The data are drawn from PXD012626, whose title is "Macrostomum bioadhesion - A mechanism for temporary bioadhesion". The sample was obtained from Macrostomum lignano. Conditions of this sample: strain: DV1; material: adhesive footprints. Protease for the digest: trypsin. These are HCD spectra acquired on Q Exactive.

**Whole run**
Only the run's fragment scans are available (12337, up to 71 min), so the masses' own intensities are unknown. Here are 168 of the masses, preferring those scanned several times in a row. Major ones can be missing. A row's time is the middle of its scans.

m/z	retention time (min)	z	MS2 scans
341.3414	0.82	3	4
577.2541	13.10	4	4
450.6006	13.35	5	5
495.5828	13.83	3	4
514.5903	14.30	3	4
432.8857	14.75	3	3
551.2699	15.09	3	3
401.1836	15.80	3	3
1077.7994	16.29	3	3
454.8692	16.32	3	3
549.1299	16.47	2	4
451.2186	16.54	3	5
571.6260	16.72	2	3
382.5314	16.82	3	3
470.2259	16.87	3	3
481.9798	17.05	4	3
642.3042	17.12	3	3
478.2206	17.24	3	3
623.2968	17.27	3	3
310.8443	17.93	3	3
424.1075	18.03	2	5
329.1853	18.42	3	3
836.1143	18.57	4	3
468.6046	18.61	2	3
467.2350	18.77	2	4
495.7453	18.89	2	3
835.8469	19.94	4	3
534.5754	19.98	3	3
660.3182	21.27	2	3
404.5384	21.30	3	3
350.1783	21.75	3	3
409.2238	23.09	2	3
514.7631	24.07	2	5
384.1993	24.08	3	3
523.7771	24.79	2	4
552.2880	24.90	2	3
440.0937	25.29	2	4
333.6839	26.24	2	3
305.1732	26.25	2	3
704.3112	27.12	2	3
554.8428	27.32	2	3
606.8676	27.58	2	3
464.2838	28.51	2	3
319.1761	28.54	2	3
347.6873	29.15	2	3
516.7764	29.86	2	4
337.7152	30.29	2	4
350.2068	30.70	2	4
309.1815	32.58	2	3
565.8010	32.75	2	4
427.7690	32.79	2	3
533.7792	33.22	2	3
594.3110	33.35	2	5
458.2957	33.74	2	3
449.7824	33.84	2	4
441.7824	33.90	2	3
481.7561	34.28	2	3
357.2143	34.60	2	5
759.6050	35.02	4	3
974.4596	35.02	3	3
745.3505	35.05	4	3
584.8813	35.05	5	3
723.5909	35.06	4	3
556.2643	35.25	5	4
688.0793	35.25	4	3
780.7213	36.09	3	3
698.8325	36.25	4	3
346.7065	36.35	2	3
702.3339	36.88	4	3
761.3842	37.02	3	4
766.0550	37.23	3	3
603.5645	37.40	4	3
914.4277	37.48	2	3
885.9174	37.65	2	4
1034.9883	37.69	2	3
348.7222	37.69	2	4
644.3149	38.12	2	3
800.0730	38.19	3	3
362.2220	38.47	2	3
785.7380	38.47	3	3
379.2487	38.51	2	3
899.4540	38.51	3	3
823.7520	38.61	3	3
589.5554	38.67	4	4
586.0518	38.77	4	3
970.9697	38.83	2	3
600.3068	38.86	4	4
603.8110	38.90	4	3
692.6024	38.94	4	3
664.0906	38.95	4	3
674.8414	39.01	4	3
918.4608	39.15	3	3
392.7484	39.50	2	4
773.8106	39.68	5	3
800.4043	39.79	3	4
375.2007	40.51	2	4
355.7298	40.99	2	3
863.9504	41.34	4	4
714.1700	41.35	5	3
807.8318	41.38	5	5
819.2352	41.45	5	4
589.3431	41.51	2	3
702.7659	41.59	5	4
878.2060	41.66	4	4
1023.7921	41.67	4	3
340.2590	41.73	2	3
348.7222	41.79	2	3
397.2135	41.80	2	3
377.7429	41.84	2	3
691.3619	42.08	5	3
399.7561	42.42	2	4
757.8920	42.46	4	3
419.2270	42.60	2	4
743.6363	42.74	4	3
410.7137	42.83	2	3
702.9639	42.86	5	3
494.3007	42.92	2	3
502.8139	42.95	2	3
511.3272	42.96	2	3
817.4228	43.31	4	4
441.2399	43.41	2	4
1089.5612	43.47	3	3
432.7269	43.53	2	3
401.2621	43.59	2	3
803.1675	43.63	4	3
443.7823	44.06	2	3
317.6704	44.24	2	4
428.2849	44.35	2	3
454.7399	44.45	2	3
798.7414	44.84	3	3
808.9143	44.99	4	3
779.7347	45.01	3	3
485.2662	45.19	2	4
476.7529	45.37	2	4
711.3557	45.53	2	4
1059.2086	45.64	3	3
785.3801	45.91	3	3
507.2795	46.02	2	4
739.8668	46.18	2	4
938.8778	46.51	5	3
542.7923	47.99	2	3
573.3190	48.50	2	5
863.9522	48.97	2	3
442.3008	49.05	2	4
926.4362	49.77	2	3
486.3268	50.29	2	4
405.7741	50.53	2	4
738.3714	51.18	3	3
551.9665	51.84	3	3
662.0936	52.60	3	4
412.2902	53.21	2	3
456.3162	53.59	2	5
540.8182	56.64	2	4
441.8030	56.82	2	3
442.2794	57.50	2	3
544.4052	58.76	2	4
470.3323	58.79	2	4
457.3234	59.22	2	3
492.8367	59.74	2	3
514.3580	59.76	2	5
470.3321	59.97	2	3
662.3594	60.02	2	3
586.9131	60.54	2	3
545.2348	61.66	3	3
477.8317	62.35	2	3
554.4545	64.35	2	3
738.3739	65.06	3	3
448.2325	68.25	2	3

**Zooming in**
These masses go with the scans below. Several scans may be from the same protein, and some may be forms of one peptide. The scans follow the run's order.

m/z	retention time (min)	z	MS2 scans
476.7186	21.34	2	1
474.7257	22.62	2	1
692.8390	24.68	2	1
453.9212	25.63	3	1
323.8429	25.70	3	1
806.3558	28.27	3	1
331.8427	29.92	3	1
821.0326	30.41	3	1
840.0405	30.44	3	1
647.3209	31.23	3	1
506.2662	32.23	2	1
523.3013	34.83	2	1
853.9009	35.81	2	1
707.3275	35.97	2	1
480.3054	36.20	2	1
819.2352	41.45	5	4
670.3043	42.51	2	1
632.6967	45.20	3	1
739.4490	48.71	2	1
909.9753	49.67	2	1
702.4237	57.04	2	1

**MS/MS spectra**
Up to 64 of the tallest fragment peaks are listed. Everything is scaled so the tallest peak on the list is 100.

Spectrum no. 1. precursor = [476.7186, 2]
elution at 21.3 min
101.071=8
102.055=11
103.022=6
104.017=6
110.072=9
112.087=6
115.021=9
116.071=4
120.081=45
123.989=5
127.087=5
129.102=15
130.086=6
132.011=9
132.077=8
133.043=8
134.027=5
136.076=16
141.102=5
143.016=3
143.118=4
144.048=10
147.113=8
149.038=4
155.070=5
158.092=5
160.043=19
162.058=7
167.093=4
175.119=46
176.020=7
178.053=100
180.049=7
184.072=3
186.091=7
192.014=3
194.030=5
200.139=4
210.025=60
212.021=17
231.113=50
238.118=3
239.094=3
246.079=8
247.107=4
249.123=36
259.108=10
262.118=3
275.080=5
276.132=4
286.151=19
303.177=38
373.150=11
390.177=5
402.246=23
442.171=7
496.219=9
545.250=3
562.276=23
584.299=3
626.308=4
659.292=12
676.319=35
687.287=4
Call: EFNC[+57.0215]VQR
Est. probability: 95%
Competing matches: nothing close
Source protein: Uncharacterized protein (BOX15_Mlig020109g1, A0A267F8R1)
Annotation:
imm Q 101.071
a1 102.055
imm R-17 112.087
imm F 120.081
imm C(cam) 133.043
y1-17 158.092
y1 175.119
a2 249.123
b2-18 259.108
y2-17 286.151
y2 303.177
b3-18 373.150
y3 402.246
y4-17 545.250
y4 562.276
y5-17 659.292
y5 676.319

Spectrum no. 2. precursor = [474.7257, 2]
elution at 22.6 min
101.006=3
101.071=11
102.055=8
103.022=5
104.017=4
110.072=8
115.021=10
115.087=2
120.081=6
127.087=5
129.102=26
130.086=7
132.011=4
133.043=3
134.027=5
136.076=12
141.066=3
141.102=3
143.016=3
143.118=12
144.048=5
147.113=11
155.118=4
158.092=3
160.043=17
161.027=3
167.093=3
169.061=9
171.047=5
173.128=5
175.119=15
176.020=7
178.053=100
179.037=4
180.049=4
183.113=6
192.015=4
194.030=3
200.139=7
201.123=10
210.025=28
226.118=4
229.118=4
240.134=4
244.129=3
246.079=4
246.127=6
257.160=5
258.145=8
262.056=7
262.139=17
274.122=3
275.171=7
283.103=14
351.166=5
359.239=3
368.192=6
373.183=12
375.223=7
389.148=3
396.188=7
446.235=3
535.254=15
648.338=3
Call: EGNIC[+57.0215]IDK
Est. probability: 99%
Competing matches: nothing close
Source protein: Uncharacterized protein (BOX15_Mlig014697g1, A0A267EHS0)
Annotation:
a1 102.055
y1-18 129.102
y1-17 130.086
imm C(cam) 133.043
y1 147.113
b2-18 169.061
y2-18 244.129
y2 262.139
b3-18 283.103
y6-17(2+) 373.183
y3 375.223
internal C[+57.0215]ID 389.148
b4-18 396.188
y4 535.254
y5 648.338

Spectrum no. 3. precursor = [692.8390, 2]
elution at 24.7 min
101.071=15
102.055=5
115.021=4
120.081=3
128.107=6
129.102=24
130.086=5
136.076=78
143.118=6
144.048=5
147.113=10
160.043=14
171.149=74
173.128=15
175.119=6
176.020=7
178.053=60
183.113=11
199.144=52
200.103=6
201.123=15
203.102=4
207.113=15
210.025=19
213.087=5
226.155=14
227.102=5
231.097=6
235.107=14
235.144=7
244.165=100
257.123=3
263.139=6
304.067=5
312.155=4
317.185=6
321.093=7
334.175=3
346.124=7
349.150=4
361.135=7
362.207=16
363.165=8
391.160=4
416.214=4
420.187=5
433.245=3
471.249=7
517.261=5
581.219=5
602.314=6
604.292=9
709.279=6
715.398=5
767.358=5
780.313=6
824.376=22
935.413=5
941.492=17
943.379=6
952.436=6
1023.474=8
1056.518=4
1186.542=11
Call: VVYAQGYSTGDPK
Est. probability: 99%
Competing matches: nothing close
Source protein: Uncharacterized protein (BOX15_Mlig020109g1, A0A267F8R1)
Annotation:
imm Q 101.071
y1-18 129.102
y1-17 130.086
imm Y 136.076
y1 147.113
a2 171.149
b2 199.144
internal AQ 200.103
internal YA-28 207.113
internal DP 213.087
y2-18 226.155
internal YA 235.107
internal VY-28 235.144
y2 244.165
internal AQG 257.123
internal VY 263.139
internal VYA 334.175
internal QGY 349.150
internal STGD 361.135
b3 362.207
internal YAQ 363.165
y4 416.214
internal YAQG 420.187
b4 433.245
y5 517.261
y6 604.292
y7 767.358
y8 824.376
y9-17 935.413
y9 952.436
y10 1023.474
y11 1186.542

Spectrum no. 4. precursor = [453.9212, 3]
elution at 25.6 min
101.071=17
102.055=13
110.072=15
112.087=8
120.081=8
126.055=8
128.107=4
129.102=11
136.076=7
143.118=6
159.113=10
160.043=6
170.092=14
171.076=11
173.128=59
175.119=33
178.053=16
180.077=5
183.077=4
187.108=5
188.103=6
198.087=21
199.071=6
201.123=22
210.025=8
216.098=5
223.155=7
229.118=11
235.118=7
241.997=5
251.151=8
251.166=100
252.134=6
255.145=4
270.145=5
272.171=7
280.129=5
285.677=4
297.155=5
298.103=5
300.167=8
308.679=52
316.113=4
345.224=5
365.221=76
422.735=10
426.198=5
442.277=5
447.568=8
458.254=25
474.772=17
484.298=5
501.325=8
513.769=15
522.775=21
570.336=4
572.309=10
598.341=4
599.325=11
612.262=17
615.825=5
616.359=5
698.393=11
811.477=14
Call: TVNPHLQQGLPR
Est. probability: 99%
Competing matches: nothing close
Source protein: Uncharacterized protein (BOX15_Mlig020109g1, A0A267F8R1)
Annotation:
imm Q 101.071
imm H 110.072
imm R-17 112.087
a2 173.128
y1 175.119
b2 201.123
y2-17 255.145
y2 272.171
b3-18 297.155
y4 442.277
y8(2+) 474.772
y5 570.336
y6 698.393
y7 811.477

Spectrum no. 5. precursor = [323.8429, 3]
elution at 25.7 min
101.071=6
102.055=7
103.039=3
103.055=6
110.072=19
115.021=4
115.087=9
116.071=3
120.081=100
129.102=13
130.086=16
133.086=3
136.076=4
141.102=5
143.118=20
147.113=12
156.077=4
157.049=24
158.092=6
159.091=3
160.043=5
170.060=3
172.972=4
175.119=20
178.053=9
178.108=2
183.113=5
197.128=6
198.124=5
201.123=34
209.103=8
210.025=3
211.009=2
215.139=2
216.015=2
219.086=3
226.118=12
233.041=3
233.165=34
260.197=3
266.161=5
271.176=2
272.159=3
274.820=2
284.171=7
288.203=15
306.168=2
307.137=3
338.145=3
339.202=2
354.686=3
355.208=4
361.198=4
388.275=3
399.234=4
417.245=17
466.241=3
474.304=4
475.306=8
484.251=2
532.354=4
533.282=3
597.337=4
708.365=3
Call: FPQLEAHK
Est. probability: 99%
Competing matches: nothing close
Source protein: Uncharacterized protein (BOX15_Mlig005819g1, A0A267GL96)
Annotation:
imm Q 101.071
imm E 102.055
imm H 110.072
imm F 120.081
y1-18 129.102
y1-17 130.086
y1 147.113
y3(2+) 178.108
y2-18 266.161
y7(3+) 274.820
y2 284.171
internal EAH 338.145
internal PQL 339.202
y6-17(2+) 354.686
y3 355.208
y4-18 466.241
y4 484.251
y5 597.337
y6-17 708.365

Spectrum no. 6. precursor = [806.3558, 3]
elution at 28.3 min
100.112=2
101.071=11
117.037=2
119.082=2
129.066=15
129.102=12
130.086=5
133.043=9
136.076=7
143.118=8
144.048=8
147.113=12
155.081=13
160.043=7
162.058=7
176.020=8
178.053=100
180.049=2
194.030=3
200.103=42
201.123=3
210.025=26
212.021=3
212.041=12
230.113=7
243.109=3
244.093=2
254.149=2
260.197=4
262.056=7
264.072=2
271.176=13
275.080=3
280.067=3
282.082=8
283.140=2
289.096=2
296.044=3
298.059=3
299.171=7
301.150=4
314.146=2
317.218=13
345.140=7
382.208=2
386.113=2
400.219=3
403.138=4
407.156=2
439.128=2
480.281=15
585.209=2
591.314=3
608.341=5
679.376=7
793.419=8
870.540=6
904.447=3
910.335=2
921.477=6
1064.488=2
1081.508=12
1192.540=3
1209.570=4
Call: GAAVTQDYC[+57.0215]NQQC[+57.0215]QNAQYGLK
Est. probability: 99%
Competing matches: nothing close
Source protein: a variant or close relative of WSC domain-containing protein (BOX15_Mlig024181g1, A0A267DDF4)
Annotation:
a2 101.071
b2 129.066
y1-18 129.102
y1-17 130.086
imm C(cam) 133.043
imm Y 136.076
y1 147.113
b3 200.103
y2 260.197
a4 271.176
b4 299.171
internal QNA 314.146
y3 317.218
internal TQD 345.140
b5-18 382.208
b5 400.219
internal C[+57.0215]NQ 403.138
internal QDY 407.156
internal DYC[+57.0215] 439.128
y4 480.281
y5-17 591.314
y5 608.341
y6 679.376
y7 793.419
y8-17 904.447
y8 921.477
y9-17 1064.488
y9 1081.508
y10-17 1192.540
y10 1209.570

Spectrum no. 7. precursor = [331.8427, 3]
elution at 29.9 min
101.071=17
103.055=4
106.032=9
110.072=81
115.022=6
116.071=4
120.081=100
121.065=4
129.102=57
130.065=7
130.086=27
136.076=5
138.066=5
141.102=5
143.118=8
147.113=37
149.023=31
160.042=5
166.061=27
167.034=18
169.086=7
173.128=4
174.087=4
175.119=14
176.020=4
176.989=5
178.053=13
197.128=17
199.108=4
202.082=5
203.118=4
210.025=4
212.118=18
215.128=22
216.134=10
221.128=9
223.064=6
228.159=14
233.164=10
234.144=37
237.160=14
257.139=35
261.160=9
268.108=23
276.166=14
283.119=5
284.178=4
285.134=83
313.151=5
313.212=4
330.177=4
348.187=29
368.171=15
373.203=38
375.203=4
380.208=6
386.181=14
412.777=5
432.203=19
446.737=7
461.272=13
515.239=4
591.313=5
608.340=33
Call: TFHFLNSK
Est. probability: 99%
Competing matches: nothing close
Source protein: Large ribosomal subunit protein eL24 (BOX15_Mlig034119g1, A0A267EZK0)
Annotation:
imm H 110.072
imm F 120.081
y1-18 129.102
y1-17 130.086
y1 147.113
internal NS-28 174.087
internal NS 202.082
y2-18 216.134
a2 221.128
internal FL-28 233.164
y2 234.144
internal FH-28 257.139
internal FL 261.160
internal FH 285.134
y3-18 330.177
y3 348.187
b3-18 368.171
y6(2+) 373.203
internal FLN 375.203
b3 386.181
internal FHF 432.203
y7(2+) 446.737
y4 461.272
b4-18 515.239
y5-17 591.313
y5 608.340

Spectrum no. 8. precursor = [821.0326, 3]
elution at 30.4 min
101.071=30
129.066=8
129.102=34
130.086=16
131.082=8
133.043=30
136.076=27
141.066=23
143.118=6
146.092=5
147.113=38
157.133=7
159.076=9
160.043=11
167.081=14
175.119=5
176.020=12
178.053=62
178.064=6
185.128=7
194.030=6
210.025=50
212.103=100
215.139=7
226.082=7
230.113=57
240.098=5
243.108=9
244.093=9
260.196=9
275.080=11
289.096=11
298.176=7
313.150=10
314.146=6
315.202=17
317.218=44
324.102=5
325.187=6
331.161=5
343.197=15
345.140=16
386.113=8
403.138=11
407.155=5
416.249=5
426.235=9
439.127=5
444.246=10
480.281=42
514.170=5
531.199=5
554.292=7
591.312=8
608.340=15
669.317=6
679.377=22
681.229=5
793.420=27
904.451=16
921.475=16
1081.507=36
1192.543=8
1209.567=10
Call: GTALTQDYC[+57.0215]NQQC[+57.0215]QNAQYGLK
Est. probability: 99%
Competing matches: nothing close
Source protein: WSC domain-containing protein (BOX15_Mlig024181g1, A0A267DDF4)
Annotation:
imm Q 101.071
y1-18 129.102
y1-17 130.086
a2 131.082
imm C(cam) 133.043
imm Y 136.076
b2-18 141.066
y1 147.113
internal AL-28 157.133
b2 159.076
internal AL 185.128
b3-18 212.103
internal LT 215.139
b3 230.113
internal NQ 243.108
internal QD 244.093
y2 260.196
internal C[+57.0215]N 275.080
internal QC[+57.0215] 289.096
internal QNA 314.146
a4 315.202
y3 317.218
internal YC[+57.0215] 324.102
b4-18 325.187
b4 343.197
internal TQD 345.140
internal C[+57.0215]NQ 403.138
internal QDY 407.155
a5 416.249
b5-18 426.235
internal DYC[+57.0215] 439.127
b5 444.246
y4 480.281
internal C[+57.0215]NQQ 531.199
b6-18 554.292
y5-17 591.312
y5 608.340
y11(2+) 669.317
y6 679.377
y7 793.420
y8-17 904.451
y8 921.475
y9 1081.507
y10-17 1192.543
y10 1209.567

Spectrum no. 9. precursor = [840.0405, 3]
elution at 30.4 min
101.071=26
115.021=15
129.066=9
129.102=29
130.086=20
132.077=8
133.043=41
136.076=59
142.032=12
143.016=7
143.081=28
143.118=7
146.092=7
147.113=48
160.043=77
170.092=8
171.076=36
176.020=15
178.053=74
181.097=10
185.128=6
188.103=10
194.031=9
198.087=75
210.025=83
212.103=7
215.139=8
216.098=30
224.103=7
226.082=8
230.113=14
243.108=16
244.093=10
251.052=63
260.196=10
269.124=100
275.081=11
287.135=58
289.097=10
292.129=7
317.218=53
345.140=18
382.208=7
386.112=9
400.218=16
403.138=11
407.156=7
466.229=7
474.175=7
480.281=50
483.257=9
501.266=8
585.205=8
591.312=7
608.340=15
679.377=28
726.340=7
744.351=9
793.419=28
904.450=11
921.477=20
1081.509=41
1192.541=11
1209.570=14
Compared with scan 8, the neutral mass is about 57.02 Da heavier. Recurring here: that scan's y3, y4, y5, y6, y7, y8, y9 and y10. Moved by the same mass: scan 8's b2 to 216.098, b3 to 287.135, b4 to 400.218, b5 to 501.266.
Call: [+57.0215]-GTALTQDYC[+57.0215]NQQC[+57.0215]QNAQYGLK
Est. probability: 70%
Competing matches: nothing close
Source protein: WSC domain-containing protein (BOX15_Mlig024181g1, A0A267DDF4), if the peptide is right
Annotation:
imm Q 101.071
y1-18 129.102
y1-17 130.086
imm C(cam) 133.043
imm Y 136.076
y1 147.113
internal AL 185.128
a2 188.103
b2-18 198.087
internal TQ-18 212.103
internal LT 215.139
b2 216.098
internal TQ 230.113
internal NQ 243.108
internal QD 244.093
y2 260.196
b3-18 269.124
internal C[+57.0215]N 275.081
b3 287.135
internal QC[+57.0215] 289.097
internal QY 292.129
y3 317.218
internal TQD 345.140
b4-18 382.208
b4 400.218
internal C[+57.0215]NQ 403.138
internal QDY 407.156
internal C[+57.0215]QNA 474.175
y4 480.281
b5-18 483.257
b5 501.266
y5-17 591.312
y5 608.340
y6 679.377
y12(2+) 726.340
b7 744.351
y7 793.419
y8-17 904.450
y8 921.477
y9 1081.509
y10-17 1192.541
y10 1209.570

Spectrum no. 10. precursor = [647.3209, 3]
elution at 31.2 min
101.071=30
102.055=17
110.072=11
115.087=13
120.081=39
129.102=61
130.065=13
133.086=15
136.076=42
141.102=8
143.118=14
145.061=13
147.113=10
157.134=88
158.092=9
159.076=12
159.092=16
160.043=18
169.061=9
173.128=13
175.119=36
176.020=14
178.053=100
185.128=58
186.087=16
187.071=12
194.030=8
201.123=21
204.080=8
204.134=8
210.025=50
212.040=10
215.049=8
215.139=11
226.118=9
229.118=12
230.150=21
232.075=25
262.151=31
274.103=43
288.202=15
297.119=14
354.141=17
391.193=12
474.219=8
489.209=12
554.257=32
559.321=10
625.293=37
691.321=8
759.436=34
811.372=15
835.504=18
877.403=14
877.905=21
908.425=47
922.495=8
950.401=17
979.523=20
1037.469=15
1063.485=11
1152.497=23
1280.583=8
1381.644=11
Call: LASGEVTKDEPWAYESR at M+2
Est. probability: 90%
Competing matches: nothing close
Source protein: TNase-like domain-containing protein (BOX15_Mlig010255g1, A0A267EPY9)
Annotation:
imm E 102.055
imm Y 136.076
a2 157.134
y1-17 158.092
imm W 159.092
y1 175.119
b2 185.128
y2 262.151
internal SGE 274.103
y3 391.193
internal TKDE 474.219
y4 554.257
y5 625.293
y11(2+) 691.321
y6 811.372
y15(2+) 877.403
y15(2+)+i 877.905
y7 908.425
y8 1037.469
y9 1152.497
y10 1280.583
y11 1381.644

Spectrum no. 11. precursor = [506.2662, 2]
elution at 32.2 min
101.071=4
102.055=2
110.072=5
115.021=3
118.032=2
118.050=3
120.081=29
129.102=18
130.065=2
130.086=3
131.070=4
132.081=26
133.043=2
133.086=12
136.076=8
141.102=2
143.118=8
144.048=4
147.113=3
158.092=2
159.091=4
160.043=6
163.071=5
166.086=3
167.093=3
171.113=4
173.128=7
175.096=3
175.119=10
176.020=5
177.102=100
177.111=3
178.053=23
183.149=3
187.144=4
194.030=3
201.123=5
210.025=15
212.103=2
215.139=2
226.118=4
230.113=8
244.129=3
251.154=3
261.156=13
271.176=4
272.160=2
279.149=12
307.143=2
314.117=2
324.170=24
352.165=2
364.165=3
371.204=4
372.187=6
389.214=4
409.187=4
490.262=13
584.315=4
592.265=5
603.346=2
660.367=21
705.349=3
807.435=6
Call: [+57.0215]-FFGITQNK
Est. probability: 90%
Competing matches: nothing close
Source protein: WSC domain-containing protein (BOX15_Mlig024181g1, A0A267DDF4)
Annotation:
imm Q 101.071
imm F 120.081
y1-18 129.102
y1-17 130.086
internal GI-28 143.118
y1 147.113
internal GI 171.113
a1 177.102
internal IT-28 187.144
internal TQ-18 212.103
internal IT 215.139
internal TQ 230.113
y2-17 244.129
y2 261.156
internal GIT 272.160
a2 324.170
b2 352.165
y3-18 371.204
y3-17 372.187
y3 389.214
b3 409.187
y4 490.262
y5 603.346
y6 660.367
y7 807.435

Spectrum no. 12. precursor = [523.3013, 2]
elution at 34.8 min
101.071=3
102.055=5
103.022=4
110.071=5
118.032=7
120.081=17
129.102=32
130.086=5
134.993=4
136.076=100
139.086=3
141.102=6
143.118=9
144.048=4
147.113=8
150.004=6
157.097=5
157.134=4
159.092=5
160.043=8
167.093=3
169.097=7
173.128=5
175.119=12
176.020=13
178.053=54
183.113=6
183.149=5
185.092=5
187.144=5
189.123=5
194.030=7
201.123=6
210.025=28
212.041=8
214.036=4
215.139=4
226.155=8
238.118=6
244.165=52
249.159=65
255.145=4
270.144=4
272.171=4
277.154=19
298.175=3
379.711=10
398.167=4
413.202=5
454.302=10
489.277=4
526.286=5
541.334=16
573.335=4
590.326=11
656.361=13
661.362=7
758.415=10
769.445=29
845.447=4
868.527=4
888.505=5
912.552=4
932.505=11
Call: LYLDSPLPK
Est. probability: 98%
Competing matches: nothing close
Source protein: WSC domain-containing protein (BOX15_Mlig001137g2, A0A267GZS7)
Annotation:
y1-18 129.102
y1-17 130.086
imm Y 136.076
y1 147.113
internal SP-28 157.097
internal SP 185.092
y2-18 226.155
y2 244.165
a2 249.159
b2 277.154
internal SPL 298.175
internal LDSP 413.202
y4 454.302
y5 541.334
y6 656.361
y7 769.445
y8 932.505

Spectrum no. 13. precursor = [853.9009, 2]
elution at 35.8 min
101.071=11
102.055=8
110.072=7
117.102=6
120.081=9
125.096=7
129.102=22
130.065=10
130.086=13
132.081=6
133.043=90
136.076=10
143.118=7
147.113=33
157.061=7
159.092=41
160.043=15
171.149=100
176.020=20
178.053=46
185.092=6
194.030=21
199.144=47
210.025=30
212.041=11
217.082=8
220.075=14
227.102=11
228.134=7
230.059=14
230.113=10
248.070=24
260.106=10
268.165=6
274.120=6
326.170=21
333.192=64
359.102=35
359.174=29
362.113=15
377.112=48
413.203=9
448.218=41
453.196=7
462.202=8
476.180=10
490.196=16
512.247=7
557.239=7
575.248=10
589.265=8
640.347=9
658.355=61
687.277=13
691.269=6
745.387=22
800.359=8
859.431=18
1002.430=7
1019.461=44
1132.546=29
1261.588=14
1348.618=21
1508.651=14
Call: VVC[+57.0215]SEIC[+57.0215]NSPIDWK
Est. probability: 99%
Competing matches: nothing close
Source protein: Uncharacterized protein (BOX15_Mlig002622g1, A0A267DXT7)
Annotation:
imm E 102.055
y1-18 129.102
y1-17 130.086
imm C(cam) 133.043
y1 147.113
imm W 159.092
a2 171.149
internal SP 185.092
b2 199.144
internal SE 217.082
internal C[+57.0215]S-28 220.075
internal C[+57.0215]S-18 230.059
internal C[+57.0215]S 248.070
internal VC[+57.0215] 260.106
internal IC[+57.0215] 274.120
internal PID 326.170
y2 333.192
internal C[+57.0215]SE-18 359.102
b3 359.174
internal C[+57.0215]NS 362.113
internal C[+57.0215]SE 377.112
internal SPID 413.203
y3 448.218
internal VC[+57.0215]SE 476.180
internal C[+57.0215]SEI 490.196
internal PIDW 512.247
b5-18 557.239
b5 575.248
y5-18 640.347
y5 658.355
y6 745.387
y7 859.431
y8-17 1002.430
y8 1019.461
y9 1132.546
y10 1261.588
y11 1348.618
y12 1508.651

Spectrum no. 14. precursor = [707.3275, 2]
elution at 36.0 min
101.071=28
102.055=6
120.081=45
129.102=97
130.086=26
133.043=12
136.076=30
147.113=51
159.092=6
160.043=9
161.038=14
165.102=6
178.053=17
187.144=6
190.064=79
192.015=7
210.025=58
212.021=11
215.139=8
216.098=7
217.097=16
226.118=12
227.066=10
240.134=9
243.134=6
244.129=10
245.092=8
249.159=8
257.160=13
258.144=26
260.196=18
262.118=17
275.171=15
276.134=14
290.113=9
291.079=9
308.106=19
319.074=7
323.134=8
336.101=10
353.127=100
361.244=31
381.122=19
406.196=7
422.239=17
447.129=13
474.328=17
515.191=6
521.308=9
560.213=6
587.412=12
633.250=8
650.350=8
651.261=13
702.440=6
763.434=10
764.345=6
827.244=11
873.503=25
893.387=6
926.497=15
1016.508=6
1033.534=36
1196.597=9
Call: [+57.0215]-C[+57.0215]YC[+57.0215]GNDLLTLK
Est. probability: 75%
Competing matches: nothing close
Source protein: WSC domain-containing protein (BOX15_Mlig024181g1, A0A267DDF4), if the peptide is right
Annotation:
y1-18 129.102
y1-17 130.086
imm C(cam) 133.043
imm Y 136.076
y1 147.113
internal LT-28 187.144
a1 190.064
internal LT 215.139
y2 260.196
a2 353.127
y3 361.244
b2 381.122
internal C[+57.0215]GND 447.129
y4 474.328
y5 587.412
y6 702.440
b6 827.244
y8 873.503
y9-17 1016.508
y9 1033.534
y10 1196.597

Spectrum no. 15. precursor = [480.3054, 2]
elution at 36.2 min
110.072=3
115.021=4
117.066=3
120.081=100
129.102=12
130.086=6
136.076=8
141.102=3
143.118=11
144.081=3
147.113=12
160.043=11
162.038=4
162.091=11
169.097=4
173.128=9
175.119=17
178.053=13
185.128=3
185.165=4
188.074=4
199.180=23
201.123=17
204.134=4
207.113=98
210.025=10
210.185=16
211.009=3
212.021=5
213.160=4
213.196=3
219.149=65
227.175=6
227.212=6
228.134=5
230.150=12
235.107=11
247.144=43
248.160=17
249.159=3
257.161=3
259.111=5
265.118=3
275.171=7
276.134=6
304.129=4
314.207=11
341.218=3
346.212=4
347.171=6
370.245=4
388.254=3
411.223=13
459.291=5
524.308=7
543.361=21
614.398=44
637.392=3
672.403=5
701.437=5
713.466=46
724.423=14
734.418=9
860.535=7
Call: VFVAGVLVR
Est. probability: 99%
Competing matches: nothing close
Source protein: Uncharacterized protein (BOX15_Mlig002622g1, A0A267DXT7)
Annotation:
imm F 120.081
y1 175.119
internal VL-28 185.165
internal VL 213.160
a2 219.149
internal VAG 228.134
b2 247.144
y2-17 257.161
internal AGVL 341.218
b3 346.212
y3-17 370.245
y5 543.361
y6 614.398
y7 713.466
y8 860.535

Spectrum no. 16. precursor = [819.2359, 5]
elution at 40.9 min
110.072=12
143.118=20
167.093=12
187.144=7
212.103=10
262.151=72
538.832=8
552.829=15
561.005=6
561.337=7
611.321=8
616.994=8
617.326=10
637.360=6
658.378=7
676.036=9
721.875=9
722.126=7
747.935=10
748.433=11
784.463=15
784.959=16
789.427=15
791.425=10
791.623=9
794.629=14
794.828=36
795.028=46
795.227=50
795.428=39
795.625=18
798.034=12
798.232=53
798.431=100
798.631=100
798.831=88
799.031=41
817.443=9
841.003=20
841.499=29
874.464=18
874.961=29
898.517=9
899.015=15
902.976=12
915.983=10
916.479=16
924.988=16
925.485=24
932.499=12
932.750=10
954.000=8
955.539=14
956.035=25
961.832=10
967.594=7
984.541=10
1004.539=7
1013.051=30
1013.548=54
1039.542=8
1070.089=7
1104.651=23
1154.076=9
Call: no reliable match

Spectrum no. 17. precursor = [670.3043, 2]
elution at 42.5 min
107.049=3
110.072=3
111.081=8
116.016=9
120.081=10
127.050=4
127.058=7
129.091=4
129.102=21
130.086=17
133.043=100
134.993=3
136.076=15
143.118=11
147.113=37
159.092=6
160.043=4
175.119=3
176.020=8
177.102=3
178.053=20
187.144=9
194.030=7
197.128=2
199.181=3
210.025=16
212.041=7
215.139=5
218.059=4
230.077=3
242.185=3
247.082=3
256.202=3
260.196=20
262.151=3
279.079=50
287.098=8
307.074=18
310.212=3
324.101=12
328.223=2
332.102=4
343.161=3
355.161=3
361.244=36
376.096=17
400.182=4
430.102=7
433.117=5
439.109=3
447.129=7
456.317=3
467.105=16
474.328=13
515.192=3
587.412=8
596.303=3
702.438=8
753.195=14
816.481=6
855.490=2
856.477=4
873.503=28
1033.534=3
Call: C[+39.9949]YC[+57.0215]GNDLLTLK
Est. probability: 75%
Competing matches: nothing close
Source protein: WSC domain-containing protein (BOX15_Mlig024181g1, A0A267DDF4), if the peptide is right
Annotation:
a1 116.016
y1-18 129.102
y1-17 130.086
imm C(cam) 133.043
imm Y 136.076
y1 147.113
internal LT-28 187.144
internal LT-18 197.128
internal LT 215.139
internal C[+57.0215]G 218.059
internal ND 230.077
y2-18 242.185
y2 260.196
a2 279.079
internal GND 287.098
b2 307.074
internal LLT-18 310.212
internal YC[+57.0215] 324.101
internal LLT 328.223
internal C[+57.0215]GN 332.102
internal NDL 343.161
y3 361.244
internal GNDL 400.182
a3 439.109
internal C[+57.0215]GND 447.129
y4-18 456.317
b3 467.105
y4 474.328
y5 587.412
y6 702.438
b6 753.195
y7 816.481
y8-18 855.490
y8-17 856.477
y8 873.503
y9 1033.534

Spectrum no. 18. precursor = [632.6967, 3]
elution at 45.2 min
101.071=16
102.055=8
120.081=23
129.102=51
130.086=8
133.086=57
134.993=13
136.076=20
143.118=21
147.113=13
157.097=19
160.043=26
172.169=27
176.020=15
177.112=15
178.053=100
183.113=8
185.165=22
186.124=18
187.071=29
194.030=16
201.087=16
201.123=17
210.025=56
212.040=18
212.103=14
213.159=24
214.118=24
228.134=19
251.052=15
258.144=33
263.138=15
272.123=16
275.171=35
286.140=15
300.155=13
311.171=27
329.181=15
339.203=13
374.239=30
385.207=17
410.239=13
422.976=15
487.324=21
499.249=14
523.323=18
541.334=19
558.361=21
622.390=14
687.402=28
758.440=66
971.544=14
Call: VGATVLVGEVNVAEALVQK
Est. probability: 99%
Competing matches: nothing close
Source protein: TNase-like domain-containing protein (BOX15_Mlig010255g1, A0A267EPY9)
Annotation:
imm Q 101.071
imm E 102.055
a2 129.102
y1-17 130.086
y1 147.113
b2 157.097
b3 228.134
y2-17 258.144
internal AEA 272.123
y2 275.171
internal VGE 286.140
internal VAE 300.155
b4-18 311.171
b4 329.181
y3 374.239
internal VGEV 385.207
b5-18 410.239
y4 487.324
b6-18 523.323
b6 541.334
y5 558.361
b7-18 622.390
y6 687.402
y7 758.440
y9 971.544

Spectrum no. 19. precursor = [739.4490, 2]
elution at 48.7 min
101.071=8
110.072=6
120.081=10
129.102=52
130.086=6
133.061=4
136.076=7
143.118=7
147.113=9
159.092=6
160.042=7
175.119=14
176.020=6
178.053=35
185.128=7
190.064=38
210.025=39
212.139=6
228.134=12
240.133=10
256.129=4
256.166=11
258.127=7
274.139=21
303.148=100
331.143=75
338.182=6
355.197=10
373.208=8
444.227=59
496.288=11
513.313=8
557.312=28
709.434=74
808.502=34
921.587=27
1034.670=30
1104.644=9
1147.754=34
Call: [+57.0215]-C[+57.0215]IILLVPVPQLR
Est. probability: 70%
Competing matches: nothing close
Source protein: 40S ribosomal protein S7 (BOX15_Mlig026494g2, A0A267H1R3), if the peptide is right
Annotation:
imm Q 101.071
y1 175.119
a1 190.064
a2 303.148
b2 331.143
b3 444.227
y4-17 496.288
y4 513.313
b4 557.312
y6 709.434
y7 808.502
y8 921.587
y9 1034.670
y10 1147.754

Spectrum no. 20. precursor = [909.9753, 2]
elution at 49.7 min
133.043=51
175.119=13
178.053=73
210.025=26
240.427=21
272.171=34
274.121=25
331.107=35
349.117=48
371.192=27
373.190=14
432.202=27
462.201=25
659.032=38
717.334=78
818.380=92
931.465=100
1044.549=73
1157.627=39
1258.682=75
Call: STC[+57.0215]LVTLLLTGVEC[+57.0215]PR
Est. probability: 99%
Competing matches: nothing close
Source protein: TNase-like domain-containing protein (BOX15_Mlig010255g1, A0A267EPY9)
Annotation:
imm C(cam) 133.043
y1 175.119
y2 272.171
internal C[+57.0215]L 274.121
b3-18 331.107
b3 349.117
internal C[+57.0215]LV 373.190
y3 432.202
b4 462.201
y6 717.334
y7 818.380
y8 931.465
y9 1044.549
y10 1157.627
y11 1258.682

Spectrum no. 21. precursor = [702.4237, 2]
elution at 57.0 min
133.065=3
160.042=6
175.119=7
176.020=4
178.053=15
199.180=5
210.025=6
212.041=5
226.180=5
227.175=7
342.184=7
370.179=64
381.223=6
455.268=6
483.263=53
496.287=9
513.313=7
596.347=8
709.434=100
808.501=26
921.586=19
Call: C[+39.9949]IILLVPVPQLR
Est. probability: 70%
Competing matches: nothing close
Source protein: 40S ribosomal protein S7 (BOX15_Mlig026494g2, A0A267H1R3), if the peptide is right
Annotation:
y1 175.119
internal II-28 199.180
internal II 227.175
a3 342.184
b3 370.179
a4 455.268
b4 483.263
y4-17 496.287
y4 513.313
b5 596.347
y6 709.434
y7 808.501
y8 921.586

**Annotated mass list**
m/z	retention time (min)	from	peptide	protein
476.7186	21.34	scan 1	EFNC[+57.0215]VQR	Uncharacterized protein (A0A267F8R1)
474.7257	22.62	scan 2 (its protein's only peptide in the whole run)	EGNIC[+57.0215]IDK	Uncharacterized protein (A0A267EHS0) (rests on one peptide)
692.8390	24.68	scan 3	VVYAQGYSTGDPK	Uncharacterized protein (A0A267F8R1)
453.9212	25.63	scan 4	TVNPHLQQGLPR	Uncharacterized protein (A0A267F8R1)
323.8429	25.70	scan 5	FPQLEAHK	Uncharacterized protein (A0A267GL96)
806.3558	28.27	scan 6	GAAVTQDYC[+57.0215]NQQC[+57.0215]QNAQYGLK	a variant or close relative of WSC domain-containing protein (A0A267DDF4)
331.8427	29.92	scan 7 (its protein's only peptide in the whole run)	TFHFLNSK	Large ribosomal subunit protein eL24 (A0A267EZK0) (rests on one peptide)
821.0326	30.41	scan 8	GTALTQDYC[+57.0215]NQQC[+57.0215]QNAQYGLK	WSC domain-containing protein (A0A267DDF4)
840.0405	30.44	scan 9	[+57.0215]-GTALTQDYC[+57.0215]NQQC[+57.0215]QNAQYGLK (uncertain)	WSC domain-containing protein (A0A267DDF4), if the peptide is right
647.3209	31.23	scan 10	LASGEVTKDEPWAYESR at M+2	TNase-like domain-containing protein (A0A267EPY9)
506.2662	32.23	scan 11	[+57.0215]-FFGITQNK	WSC domain-containing protein (A0A267DDF4)
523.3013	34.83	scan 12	LYLDSPLPK	WSC domain-containing protein (A0A267GZS7)
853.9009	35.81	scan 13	VVC[+57.0215]SEIC[+57.0215]NSPIDWK	Uncharacterized protein (A0A267DXT7)
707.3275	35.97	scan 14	[+57.0215]-C[+57.0215]YC[+57.0215]GNDLLTLK (uncertain)	WSC domain-containing protein (A0A267DDF4), if the peptide is right
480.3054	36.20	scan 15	VFVAGVLVR	Uncharacterized protein (A0A267DXT7)
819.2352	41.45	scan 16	no label	-
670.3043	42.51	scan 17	C[+39.9949]YC[+57.0215]GNDLLTLK (uncertain)	WSC domain-containing protein (A0A267DDF4), if the peptide is right
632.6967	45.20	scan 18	VGATVLVGEVNVAEALVQK	TNase-like domain-containing protein (A0A267EPY9)
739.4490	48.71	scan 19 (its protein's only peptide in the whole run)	[+57.0215]-C[+57.0215]IILLVPVPQLR (uncertain)	40S ribosomal protein S7 (A0A267H1R3), if the peptide is right (rests on one peptide)
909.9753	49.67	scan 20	STC[+57.0215]LVTLLLTGVEC[+57.0215]PR	TNase-like domain-containing protein (A0A267EPY9)
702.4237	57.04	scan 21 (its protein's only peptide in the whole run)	C[+39.9949]IILLVPVPQLR (uncertain)	40S ribosomal protein S7 (A0A267H1R3), if the peptide is right (rests on one peptide)

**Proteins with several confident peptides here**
- Scans 1, 3 and 4: 3 peptides of Uncharacterized protein (BOX15_Mlig020109g1, A0A267F8R1). These scans cover residues 9-20, 64-70 and 109-121 of its 154 residues.
- Scans 6, 8 and 11: 3 peptides of WSC domain-containing protein (BOX15_Mlig024181g1, A0A267DDF4) or of its close relatives. Scans 9, 14 and 17 may belong here too.
- Scans 10, 18 and 20: 3 peptides of TNase-like domain-containing protein (BOX15_Mlig010255g1, A0A267EPY9). These scans cover residues 53-69, 477-495 and 585-600 of its 956 residues.
- Scans 13 and 15: 2 peptides of Uncharacterized protein (BOX15_Mlig002622g1, A0A267DXT7). These scans cover residues 40-53 and 202-210 of its 1485 residues.